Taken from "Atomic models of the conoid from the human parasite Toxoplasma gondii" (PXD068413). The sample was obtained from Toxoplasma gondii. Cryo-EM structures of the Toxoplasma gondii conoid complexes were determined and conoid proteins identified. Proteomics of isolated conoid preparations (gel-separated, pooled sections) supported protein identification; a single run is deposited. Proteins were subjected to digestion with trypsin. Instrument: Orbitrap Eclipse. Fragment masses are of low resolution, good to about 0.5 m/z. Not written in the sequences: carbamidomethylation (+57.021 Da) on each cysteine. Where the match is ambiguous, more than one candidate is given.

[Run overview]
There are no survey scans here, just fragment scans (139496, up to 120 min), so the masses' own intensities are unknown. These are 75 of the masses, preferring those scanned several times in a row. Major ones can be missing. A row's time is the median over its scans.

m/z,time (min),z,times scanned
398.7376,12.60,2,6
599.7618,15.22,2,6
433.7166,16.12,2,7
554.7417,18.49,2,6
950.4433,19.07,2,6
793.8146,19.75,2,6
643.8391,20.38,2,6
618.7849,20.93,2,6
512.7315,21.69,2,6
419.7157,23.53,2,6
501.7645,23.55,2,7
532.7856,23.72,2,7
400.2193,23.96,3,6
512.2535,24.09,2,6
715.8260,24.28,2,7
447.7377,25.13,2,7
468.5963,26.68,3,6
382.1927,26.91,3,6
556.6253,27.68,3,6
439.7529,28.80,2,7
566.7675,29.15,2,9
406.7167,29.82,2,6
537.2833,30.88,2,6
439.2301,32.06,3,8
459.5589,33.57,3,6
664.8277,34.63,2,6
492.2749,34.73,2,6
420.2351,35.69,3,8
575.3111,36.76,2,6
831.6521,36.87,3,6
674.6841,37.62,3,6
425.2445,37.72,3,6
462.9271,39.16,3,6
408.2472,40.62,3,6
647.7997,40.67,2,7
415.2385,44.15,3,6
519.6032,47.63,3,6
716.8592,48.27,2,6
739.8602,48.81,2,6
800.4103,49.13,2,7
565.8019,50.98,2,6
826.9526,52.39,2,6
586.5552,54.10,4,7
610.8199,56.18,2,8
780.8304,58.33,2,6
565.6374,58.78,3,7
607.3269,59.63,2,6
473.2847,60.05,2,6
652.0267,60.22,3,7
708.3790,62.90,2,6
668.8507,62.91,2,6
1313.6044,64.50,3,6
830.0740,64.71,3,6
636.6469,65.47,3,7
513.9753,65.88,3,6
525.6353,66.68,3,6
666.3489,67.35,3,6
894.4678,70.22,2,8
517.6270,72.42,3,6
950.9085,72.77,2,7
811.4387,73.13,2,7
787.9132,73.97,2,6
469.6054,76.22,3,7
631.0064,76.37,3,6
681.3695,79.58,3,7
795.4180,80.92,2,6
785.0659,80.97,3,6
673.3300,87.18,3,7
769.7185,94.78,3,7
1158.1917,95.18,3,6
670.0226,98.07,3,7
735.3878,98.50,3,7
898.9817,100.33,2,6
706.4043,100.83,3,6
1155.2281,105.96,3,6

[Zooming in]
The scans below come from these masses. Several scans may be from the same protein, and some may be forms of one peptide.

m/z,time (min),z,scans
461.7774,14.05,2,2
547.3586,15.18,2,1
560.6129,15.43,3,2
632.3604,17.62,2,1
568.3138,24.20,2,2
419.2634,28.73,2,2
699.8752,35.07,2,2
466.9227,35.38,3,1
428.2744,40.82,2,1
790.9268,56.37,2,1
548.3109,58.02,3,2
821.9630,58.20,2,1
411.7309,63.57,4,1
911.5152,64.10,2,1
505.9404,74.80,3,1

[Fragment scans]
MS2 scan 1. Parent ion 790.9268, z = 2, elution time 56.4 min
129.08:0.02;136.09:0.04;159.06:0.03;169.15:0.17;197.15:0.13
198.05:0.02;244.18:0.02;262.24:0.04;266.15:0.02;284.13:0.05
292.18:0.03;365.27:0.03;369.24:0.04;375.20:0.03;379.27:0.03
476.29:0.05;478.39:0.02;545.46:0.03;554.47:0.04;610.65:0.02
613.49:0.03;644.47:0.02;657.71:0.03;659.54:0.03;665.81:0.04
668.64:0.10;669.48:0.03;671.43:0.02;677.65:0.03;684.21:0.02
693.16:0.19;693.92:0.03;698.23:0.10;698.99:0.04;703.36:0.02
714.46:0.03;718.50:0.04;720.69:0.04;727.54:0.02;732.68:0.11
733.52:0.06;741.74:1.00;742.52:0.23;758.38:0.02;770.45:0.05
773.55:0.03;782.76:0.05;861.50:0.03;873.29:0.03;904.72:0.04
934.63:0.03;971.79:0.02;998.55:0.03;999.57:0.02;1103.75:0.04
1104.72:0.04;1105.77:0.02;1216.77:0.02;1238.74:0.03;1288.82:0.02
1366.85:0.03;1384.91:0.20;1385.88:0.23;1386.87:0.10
Candidate peptides:
- VPPAINQFTHTLDK: 99%
Protein: 60S ribosomal protein L7a (RPL7A, A0A125YW75)
Fragment assignments: 741.74: y13++, 1384.91: y12, 693.16: y12++, 169.15: a2, 197.15: b2, 732.68: y13-H2O++, 476.29: y4, 1103.75: y9, 720.69: b7, 262.24: y2, 613.49: y5, 375.20: y3, 365.27: b4, 714.46: y6, 861.50: y7, 1366.85: y12-H2O, 644.47: y11++, 244.18: y2-H2O, 478.39: b5, 703.36: b7-NH3, 1216.77: y10

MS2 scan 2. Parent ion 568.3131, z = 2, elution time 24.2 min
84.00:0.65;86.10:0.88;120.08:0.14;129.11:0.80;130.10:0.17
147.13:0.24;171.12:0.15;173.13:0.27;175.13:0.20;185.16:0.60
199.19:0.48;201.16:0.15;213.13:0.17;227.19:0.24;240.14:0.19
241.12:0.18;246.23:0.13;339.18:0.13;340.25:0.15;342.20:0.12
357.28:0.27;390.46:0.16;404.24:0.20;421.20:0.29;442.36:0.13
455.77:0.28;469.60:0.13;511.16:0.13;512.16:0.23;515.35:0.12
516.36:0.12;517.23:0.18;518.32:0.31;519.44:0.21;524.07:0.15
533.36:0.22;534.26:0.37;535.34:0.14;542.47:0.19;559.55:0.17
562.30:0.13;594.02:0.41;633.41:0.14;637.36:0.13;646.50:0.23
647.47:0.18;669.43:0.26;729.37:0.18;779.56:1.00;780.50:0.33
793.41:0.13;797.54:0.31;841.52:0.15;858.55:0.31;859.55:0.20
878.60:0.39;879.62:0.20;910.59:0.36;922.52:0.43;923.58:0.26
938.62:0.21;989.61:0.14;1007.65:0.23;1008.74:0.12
Candidate peptides:
- KEVPYCIVK: 99%
Protein: 60S ribosomal protein L7a (RPL7A, A0A125YW75)
Fragment assignments: 779.56: y6, 86.10: imm(L/I), 129.11: y1-H2O, 878.60: y7, 780.50: y6 isotope, 357.28: b3, 147.13: y1, 1007.65: y8, 519.44: y4, 879.62: y7 isotope, 240.14: b2-H2O, 559.55: p-H2O++, 390.46: y6++, 340.25: b3-NH3, 989.61: b8, 246.23: y2, 1008.74: y8 isotope

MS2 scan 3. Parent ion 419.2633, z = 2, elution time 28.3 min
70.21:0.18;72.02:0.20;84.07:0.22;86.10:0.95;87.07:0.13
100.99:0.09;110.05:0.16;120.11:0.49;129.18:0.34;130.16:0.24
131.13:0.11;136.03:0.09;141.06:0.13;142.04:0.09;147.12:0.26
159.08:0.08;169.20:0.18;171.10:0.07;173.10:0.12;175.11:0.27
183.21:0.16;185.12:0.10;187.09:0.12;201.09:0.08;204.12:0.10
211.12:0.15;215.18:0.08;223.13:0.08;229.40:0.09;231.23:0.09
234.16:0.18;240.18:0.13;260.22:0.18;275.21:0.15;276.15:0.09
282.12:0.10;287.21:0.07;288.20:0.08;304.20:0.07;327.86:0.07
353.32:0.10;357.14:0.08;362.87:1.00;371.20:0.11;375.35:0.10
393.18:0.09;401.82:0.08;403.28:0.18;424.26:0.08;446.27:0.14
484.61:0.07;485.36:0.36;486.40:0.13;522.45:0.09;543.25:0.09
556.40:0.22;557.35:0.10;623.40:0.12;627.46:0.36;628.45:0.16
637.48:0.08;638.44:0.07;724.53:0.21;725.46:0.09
Candidate peptides:
- LPAAPLAGK: 99%
Protein: 60S ribosomal protein L7a (RPL7A, A0A125YW75)
Fragment assignments: 362.87: y8++, 627.46: y7, 485.36: y5, 129.18: y1-H2O, 147.12: y1, 556.40: y6, 724.53: y8, 70.21: imm(P), 628.45: y7 isotope, 183.21: a2, 275.21: y3, 211.12: b2, 486.40: y5 isotope, 282.12: b3, 557.35: y6 isotope, 353.32: b4, 204.12: y2, 725.46: y8 isotope

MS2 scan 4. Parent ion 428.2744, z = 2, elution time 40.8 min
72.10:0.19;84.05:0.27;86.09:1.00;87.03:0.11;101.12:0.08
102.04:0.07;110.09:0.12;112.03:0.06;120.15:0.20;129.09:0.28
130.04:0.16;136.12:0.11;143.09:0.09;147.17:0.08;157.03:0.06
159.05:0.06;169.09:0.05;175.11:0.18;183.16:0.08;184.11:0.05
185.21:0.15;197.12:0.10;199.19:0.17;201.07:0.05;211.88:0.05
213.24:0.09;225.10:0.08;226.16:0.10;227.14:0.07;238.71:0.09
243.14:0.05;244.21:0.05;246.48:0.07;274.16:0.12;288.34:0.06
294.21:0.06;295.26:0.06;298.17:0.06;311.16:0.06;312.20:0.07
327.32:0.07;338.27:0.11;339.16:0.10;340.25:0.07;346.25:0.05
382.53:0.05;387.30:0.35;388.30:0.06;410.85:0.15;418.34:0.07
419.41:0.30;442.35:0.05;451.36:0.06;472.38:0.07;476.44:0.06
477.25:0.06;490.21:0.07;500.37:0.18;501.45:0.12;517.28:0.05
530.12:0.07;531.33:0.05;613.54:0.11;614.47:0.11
Candidate peptides:
- QNLLIVR: 90%
Protein: Large ribosomal subunit protein uL3c (TGME49_243480, S8F3V5)
Fragment assignments: 86.09: imm(L/I), 387.30: y3, 419.41: p-H2O++, 72.10: imm(V), 500.37: y4, 175.11: y1, 274.16: y2, 613.54: y5, 338.27: b3-H2O, 226.16: b2-NH3, 101.12: a1, 225.10: b2-H2O, 451.36: b4-H2O, 388.30: y3 isotope, 243.14: b2

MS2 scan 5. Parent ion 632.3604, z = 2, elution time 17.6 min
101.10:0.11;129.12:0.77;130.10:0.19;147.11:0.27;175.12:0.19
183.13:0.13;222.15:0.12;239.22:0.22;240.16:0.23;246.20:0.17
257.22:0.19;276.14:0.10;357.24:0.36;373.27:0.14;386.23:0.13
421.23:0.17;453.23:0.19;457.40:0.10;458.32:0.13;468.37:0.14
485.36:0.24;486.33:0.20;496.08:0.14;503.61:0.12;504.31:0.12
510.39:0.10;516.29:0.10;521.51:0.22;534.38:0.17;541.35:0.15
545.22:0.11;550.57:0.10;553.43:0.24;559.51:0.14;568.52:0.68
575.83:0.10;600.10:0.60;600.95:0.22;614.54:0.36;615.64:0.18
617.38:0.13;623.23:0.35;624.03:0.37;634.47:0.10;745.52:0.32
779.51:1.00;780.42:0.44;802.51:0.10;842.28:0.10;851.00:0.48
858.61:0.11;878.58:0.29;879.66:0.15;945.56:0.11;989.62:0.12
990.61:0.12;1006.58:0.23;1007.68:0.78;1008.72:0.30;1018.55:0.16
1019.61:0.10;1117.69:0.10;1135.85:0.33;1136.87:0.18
Compared with scan 2, this peptide measures about 128.09 Da heavier. The peaks in common include scan 2's y1, y2, y6, y7 and y8. Shifted by that mass: that scan's b3 to 485.36 (b4 here), b8 to 1117.69 (b9 here).
Candidate peptides:
- KKEVPYCIVK: 99%
Protein: 60S ribosomal protein L7a (RPL7A, A0A125YW75)
Fragment assignments: 779.51: y6, 1007.68: y8, 129.12: y1-H2O, 568.52: y9++, 780.42: y6 isotope, 623.23: p-H2O++, 1135.85: y9, 745.52: b6, 1008.72: y8 isotope, 878.58: y7, 147.11: y1, 485.36: b4, 240.16: b2-NH3, 239.22: b2-H2O, 257.22: b2, 1136.87: y9 isotope, 246.20: y2, 1018.55: b8, 879.66: y7 isotope, 468.37: b4-NH3, 559.51: b9++ or y9-H2O++, 386.23: b3, 989.62: y8-H2O, 504.31: y8++, 101.10: a1, 1117.69: b9, 1019.61: b8 isotope, 457.40: a4

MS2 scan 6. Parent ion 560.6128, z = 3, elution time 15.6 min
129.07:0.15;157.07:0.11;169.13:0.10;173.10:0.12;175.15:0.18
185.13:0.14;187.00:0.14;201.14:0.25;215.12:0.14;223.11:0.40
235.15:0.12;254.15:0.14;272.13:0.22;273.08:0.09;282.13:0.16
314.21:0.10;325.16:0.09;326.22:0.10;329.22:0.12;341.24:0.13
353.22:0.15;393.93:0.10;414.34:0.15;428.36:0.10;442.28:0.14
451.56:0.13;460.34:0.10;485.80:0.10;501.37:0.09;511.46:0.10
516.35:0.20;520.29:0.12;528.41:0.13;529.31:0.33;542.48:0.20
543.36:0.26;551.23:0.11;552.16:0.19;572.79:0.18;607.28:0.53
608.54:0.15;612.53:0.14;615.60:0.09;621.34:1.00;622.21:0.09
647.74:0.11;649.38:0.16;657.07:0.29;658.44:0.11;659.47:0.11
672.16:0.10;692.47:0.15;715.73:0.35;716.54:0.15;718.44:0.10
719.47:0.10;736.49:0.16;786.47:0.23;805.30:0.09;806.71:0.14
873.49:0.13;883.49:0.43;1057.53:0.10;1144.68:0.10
Candidate peptides: no confident match

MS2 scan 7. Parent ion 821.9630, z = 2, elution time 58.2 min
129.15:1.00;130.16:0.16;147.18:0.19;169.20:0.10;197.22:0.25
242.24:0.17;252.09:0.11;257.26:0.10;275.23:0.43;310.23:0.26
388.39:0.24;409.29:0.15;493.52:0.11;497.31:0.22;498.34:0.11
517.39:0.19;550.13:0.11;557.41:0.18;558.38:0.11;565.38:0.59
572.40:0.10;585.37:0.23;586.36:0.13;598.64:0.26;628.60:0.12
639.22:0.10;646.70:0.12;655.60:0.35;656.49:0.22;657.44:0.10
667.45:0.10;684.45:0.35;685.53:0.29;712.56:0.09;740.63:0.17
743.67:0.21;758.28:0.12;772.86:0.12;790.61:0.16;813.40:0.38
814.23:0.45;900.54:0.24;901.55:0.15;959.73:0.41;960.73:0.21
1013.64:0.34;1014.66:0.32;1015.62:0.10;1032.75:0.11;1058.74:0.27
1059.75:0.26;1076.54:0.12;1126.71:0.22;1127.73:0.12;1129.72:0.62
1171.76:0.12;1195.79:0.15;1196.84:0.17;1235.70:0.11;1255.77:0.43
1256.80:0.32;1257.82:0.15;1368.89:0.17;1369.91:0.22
Candidate peptides:
- YGINHVTDLIEIKK: 99%
Protein: 60S ribosomal protein L7a (RPL7A, A0A125YW75)
Fragment assignments: 129.15: y1-H2O, 1255.77: b11, 275.23: y2, 959.73: y8, 813.40: p-H2O++, 655.60: y11++, 684.45: b6, 1013.64: b9, 1256.80: b11 isotope, 1058.74: y9, 598.64: y10++, 388.39: y3, 900.54: b8, 585.37: b5, 1126.71: b10, 743.67: y6, 960.73: y8 isotope, 147.18: y1, 517.39: y4, 557.41: a5, 1368.89: b12, 1195.79: y10, 901.55: b8 isotope, 628.60: b11++, 1127.73: b10 isotope, 667.45: b6-NH3, 257.26: y2-H2O

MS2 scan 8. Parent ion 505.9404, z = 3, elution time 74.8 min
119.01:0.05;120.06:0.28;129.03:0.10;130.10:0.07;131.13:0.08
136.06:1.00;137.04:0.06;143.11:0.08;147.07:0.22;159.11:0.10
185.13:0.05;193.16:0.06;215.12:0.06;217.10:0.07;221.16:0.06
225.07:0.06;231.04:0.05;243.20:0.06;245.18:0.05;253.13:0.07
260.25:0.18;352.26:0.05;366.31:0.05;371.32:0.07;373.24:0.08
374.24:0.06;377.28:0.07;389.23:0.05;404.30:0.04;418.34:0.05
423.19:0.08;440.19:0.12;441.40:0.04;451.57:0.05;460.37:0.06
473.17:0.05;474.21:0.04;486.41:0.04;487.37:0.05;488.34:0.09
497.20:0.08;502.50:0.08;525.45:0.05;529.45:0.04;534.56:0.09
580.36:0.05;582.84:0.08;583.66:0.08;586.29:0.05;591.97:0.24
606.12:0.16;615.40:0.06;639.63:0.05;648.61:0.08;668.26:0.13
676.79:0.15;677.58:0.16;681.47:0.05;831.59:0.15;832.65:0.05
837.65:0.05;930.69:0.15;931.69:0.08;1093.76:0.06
Candidate peptides:
- YGIN(+0.98)HVTDLIEIK: 95%
Protein: 60S ribosomal protein L7a (RPL7A, A0A125YW75)
Fragment assignments: 591.97: y10++, 147.07: y1, 260.25: y2, 831.59: y7, 930.69: y8, 534.56: y9++, 582.84: y10-H2O++, 648.61: y11++, 502.50: y4, 931.69: y8 isotope, 371.32: y3-H2O, 615.40: y5, 221.16: b2, 193.16: a2, 832.65: y7 isotope, 389.23: y3, 586.29: b5

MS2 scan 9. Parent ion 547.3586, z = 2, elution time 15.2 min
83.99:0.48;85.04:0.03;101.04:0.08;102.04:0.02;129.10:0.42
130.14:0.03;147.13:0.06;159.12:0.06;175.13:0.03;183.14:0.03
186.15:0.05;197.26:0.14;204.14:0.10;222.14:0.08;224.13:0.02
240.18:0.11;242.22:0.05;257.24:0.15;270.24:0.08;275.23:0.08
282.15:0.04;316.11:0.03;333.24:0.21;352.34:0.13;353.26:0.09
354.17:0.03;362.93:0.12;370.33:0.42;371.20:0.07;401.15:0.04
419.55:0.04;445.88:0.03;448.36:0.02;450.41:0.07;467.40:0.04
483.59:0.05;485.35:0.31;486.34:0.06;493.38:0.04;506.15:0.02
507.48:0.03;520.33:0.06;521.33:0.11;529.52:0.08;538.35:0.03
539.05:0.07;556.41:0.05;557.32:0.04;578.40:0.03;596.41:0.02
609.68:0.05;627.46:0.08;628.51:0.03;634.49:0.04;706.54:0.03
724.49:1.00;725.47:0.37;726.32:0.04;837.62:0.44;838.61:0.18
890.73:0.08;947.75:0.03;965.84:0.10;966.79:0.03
Relative to scan 3, this peptide measures about 256.19 Da heavier. The peaks in common include that scan's y1, y2, y3, y5, y6, y7, y8 and y8++. Shifted by that mass: that scan's b2 to 467.40 (b4 here).
Candidate peptides:
- KKLPAAPLAGK: 99%
Protein: 60S ribosomal protein L7a (RPL7A, A0A125YW75)
Fragment assignments: 724.49: y8, 837.62: y9, 129.10: y1-H2O, 370.33: b3, 725.47: y8 isotope, 485.35: y5, 838.61: y9 isotope, 257.24: b2, 352.34: b3-H2O, 362.93: y8++, 240.18: b2-NH3, 521.33: b5-NH3, 965.84: y10, 204.14: y2, 627.46: y7, 275.23: y3, 890.73: b9, 450.41: b4-NH3, 147.13: y1, 486.34: y5 isotope, 520.33: b5-H2O, 556.41: y6, 186.15: y2-H2O, 467.40: b4, 947.75: b10, 966.79: y10 isotope, 706.54: b7, 628.51: y7 isotope

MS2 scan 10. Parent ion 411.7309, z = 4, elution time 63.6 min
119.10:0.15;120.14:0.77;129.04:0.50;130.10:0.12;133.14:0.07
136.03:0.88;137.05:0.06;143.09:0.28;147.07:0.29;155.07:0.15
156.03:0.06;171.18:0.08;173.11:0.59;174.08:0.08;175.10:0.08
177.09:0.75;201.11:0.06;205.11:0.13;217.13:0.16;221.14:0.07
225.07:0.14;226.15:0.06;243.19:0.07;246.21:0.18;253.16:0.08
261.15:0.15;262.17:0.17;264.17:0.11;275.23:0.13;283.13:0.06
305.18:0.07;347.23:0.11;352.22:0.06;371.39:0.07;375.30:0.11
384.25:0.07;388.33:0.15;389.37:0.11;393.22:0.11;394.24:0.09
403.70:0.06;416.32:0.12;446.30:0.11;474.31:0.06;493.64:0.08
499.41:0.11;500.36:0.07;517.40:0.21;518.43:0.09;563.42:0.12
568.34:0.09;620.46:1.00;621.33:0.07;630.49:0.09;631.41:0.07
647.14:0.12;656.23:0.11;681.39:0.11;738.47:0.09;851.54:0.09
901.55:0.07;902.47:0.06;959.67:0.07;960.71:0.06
Compared with scan 7, this peptide measures about 0.98 Da heavier. The peaks in common include scan 7's y1, y2, y3, y4 and y8.
Candidate peptides:
- YGIN(+0.98)HVTDLIEIKK: 85%
Protein: 60S ribosomal protein L7a (RPL7A, A0A125YW75)
Fragment assignments: 136.03: imm(Y), 129.04: y1-H2O, 147.07: y1, 517.40: y4, 388.33: y3, 275.23: y2, 656.23: y11++, 518.43: y4 isotope, 568.34: b5-H2O, 630.49: y5, 959.67: y8, 221.14: b2, 901.55: b8

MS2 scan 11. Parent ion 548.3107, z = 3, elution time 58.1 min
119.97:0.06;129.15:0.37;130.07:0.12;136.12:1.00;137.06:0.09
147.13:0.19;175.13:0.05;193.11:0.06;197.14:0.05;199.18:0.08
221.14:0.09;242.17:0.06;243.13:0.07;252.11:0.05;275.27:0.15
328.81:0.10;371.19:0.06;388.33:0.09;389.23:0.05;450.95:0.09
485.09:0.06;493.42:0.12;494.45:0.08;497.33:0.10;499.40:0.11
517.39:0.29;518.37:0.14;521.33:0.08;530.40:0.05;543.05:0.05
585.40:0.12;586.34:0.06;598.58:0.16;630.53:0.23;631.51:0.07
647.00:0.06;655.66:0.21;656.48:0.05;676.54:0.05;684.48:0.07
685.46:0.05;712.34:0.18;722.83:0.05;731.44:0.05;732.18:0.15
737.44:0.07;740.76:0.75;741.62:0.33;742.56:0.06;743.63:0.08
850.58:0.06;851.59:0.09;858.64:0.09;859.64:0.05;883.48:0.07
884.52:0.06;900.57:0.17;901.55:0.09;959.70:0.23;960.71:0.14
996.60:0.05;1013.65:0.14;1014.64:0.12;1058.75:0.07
Same neutral mass as scan 7, at another charge and at about the same time. Recurring here: that scan's y2, y3, y4, y6, y8, y9, y10++ and y11++.
Candidate peptides:
- YGINHVTDLIEIKK: 99%
Protein: 60S ribosomal protein L7a (RPL7A, A0A125YW75)
Fragment assignments: 136.12: imm(Y), 740.76: y13++, 129.15: y1-H2O, 517.39: y4, 959.70: y8, 630.53: y5, 655.66: y11++, 147.13: y1, 712.34: y12++, 900.57: b8, 598.58: y10++, 275.27: y2, 1013.65: b9, 960.71: y8 isotope, 585.40: b5, 499.40: y4-H2O, 858.64: y7, 901.55: b8 isotope, 450.95: b8++, 388.33: y3, 221.14: b2, 743.63: y6, 631.51: y5 isotope, 684.48: b6, 1058.75: y9, 883.48: b8-NH3, 193.11: a2, 586.34: b5 isotope, 996.60: b9-NH3, 859.64: y7 isotope

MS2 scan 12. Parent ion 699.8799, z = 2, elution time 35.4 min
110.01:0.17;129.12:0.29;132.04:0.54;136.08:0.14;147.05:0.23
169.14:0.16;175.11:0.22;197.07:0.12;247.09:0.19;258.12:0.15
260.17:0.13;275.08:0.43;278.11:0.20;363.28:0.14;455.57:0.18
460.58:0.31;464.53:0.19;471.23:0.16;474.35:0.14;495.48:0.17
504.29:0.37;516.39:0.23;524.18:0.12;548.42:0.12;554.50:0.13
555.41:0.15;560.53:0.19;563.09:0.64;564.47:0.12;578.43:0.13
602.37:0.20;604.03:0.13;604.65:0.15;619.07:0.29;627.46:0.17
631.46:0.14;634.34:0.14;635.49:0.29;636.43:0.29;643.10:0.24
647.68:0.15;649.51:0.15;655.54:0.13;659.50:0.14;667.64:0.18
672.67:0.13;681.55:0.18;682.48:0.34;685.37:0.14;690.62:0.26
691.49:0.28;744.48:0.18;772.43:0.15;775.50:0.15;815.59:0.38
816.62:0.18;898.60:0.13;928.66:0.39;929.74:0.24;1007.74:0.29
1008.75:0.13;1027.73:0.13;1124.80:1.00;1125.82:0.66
Candidate peptides:
- NCPVLAIDNVRK: 99%
Protein: 60S ribosomal protein L7a (RPL7A, A0A125YW75)
Fragment assignments: 1124.80: y10, 1125.82: y10 isotope, 563.09: y10++, 275.08: b2, 928.66: y8, 815.59: y7, 929.74: y8 isotope, 643.10: y11++, 147.05: y1, 516.39: y4, 247.09: a2, 744.48: y6, 816.62: y7 isotope, 471.23: b4, 258.12: b2-NH3, 631.46: y5, 1027.73: y9, 655.54: b6

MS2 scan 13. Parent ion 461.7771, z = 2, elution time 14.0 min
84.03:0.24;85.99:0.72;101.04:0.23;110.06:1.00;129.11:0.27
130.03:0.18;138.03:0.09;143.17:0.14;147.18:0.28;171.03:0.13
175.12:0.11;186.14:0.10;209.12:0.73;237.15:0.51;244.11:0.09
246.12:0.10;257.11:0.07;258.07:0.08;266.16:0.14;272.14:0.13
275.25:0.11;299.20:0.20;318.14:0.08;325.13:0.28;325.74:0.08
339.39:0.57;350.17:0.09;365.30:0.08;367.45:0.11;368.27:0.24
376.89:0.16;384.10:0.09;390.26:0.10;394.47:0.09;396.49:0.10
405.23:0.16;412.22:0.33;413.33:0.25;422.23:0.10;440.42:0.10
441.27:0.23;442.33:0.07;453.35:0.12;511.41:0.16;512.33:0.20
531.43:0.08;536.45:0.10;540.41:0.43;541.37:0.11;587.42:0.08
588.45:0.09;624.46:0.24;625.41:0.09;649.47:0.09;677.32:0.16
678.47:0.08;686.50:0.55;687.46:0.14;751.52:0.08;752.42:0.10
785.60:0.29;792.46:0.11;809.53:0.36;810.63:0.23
Candidate peptides:
- LGQLVHQK: 99%
Protein: 60S ribosomal protein L7a (RPL7A, A0A125YW75)
Fragment assignments: 110.06: imm(H), 809.53: y7, 412.22: y3 or b4, 147.18: y1, 129.11: y1-H2O, 624.46: y5, 810.63: y7 isotope, 299.20: b3, 405.23: y7++, 376.89: y6++, 511.41: b5 or y4, 143.17: a2, 171.03: b2, 792.46: y7-NH3, 275.25: y2, 752.42: y6, 625.41: y5 isotope, 257.11: y2-H2O

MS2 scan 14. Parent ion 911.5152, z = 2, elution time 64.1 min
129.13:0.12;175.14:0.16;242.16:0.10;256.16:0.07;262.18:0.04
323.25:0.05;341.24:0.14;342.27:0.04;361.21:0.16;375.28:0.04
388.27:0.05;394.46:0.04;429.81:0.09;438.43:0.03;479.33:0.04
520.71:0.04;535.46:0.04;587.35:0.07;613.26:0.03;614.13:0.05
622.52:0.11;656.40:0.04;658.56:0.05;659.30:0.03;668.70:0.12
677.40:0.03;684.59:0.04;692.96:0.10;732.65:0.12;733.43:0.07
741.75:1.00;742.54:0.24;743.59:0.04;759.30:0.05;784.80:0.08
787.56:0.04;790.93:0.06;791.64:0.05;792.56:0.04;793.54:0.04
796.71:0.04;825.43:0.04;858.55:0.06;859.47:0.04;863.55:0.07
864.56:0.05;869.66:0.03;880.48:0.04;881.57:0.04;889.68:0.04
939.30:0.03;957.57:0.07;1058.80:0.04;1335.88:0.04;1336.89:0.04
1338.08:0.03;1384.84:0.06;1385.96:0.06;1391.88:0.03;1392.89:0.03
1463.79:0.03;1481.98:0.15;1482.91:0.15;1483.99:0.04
Against scan 1, the neutral mass is about 241.18 Da heavier. Shared peaks include that scan's y2, y3, y5, y12, y12++ and y13++. Moved by the same mass: that scan's b2 to 438.43 (b4 here).
Candidate peptides:
- LKVPPAINQFTHTLDK: 90%
Protein: 60S ribosomal protein L7a (RPL7A, A0A125YW75)
Fragment assignments: 741.75: y13++, 1482.91: y13 isotope, 1481.98: y13, 341.24: b3, 732.65: y13-H2O++, 129.13: y1-H2O, 692.96: y12++, 242.16: b2, 1384.84: y12, 1385.96: y12 isotope, 790.93: y14++, 323.25: b3-H2O, 262.18: y2, 375.28: y3, 535.46: b5, 613.26: y5, 438.43: b4, 1463.79: y13-H2O

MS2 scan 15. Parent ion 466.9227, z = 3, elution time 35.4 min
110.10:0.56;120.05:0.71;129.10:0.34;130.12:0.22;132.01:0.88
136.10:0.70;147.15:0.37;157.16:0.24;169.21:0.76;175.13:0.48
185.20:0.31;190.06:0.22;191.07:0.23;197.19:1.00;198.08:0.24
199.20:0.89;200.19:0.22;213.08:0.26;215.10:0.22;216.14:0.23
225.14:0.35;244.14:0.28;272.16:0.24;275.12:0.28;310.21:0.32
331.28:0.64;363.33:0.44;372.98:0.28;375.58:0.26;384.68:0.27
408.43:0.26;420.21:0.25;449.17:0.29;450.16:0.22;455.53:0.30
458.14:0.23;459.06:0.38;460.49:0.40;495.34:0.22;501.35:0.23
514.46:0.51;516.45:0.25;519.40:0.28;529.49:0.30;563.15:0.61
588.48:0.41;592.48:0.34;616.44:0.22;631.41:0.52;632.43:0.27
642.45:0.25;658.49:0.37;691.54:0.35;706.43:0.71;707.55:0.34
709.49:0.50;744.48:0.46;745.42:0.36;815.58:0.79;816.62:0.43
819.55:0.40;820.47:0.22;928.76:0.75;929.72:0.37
Same neutral mass as scan 12, in a different charge state and at about the same time. The peaks in common include scan 12's b2, y1, y4, y5, y6, y7, y8 and y10++.
Candidate peptides:
- NCPVLAIDNVRK: 99%
Protein: 60S ribosomal protein L7a (RPL7A, A0A125YW75)
Fragment assignments: 815.58: y7, 928.76: y8, 563.15: y10++, 631.41: y5, 514.46: y9++, 744.48: y6, 816.62: y7 isotope, 929.72: y8 isotope, 147.15: y1, 129.10: y1-H2O, 275.12: b2, 372.98: y6++, 632.43: y5 isotope, 384.68: b7++, 408.43: y7++, 516.45: y4

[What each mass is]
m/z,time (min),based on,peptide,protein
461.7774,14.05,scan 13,LGQLVHQK,RPL7A
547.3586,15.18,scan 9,KKLPAAPLAGK,RPL7A
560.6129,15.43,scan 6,not assigned,-
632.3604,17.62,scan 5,KKEVPYCIVK,RPL7A
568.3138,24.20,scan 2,KEVPYCIVK,RPL7A
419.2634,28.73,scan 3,LPAAPLAGK,RPL7A
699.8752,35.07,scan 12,NCPVLAIDNVRK,RPL7A
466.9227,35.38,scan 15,NCPVLAIDNVRK,RPL7A
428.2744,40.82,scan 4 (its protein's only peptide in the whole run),QNLLIVR,Large ribosomal subunit protein uL3c (S8F3V5) (rests on one peptide)
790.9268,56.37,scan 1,VPPAINQFTHTLDK,RPL7A
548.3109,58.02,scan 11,YGINHVTDLIEIKK,RPL7A
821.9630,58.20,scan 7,YGINHVTDLIEIKK,RPL7A
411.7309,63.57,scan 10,YGIN(+0.98)HVTDLIEIKK,RPL7A
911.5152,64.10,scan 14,LKVPPAINQFTHTLDK,RPL7A
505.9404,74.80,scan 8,YGIN(+0.98)HVTDLIEIK,RPL7A

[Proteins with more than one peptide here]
- Scans 1, 2, 3, 5, 7, 8, 9, 10, 11, 12, 13, 14 and 15: 10 peptides of 60S ribosomal protein L7a (RPL7A, A0A125YW75). These scans cover residues 19-29, 82-97, 145-158, 183-192 and 197-216 of its 276 residues.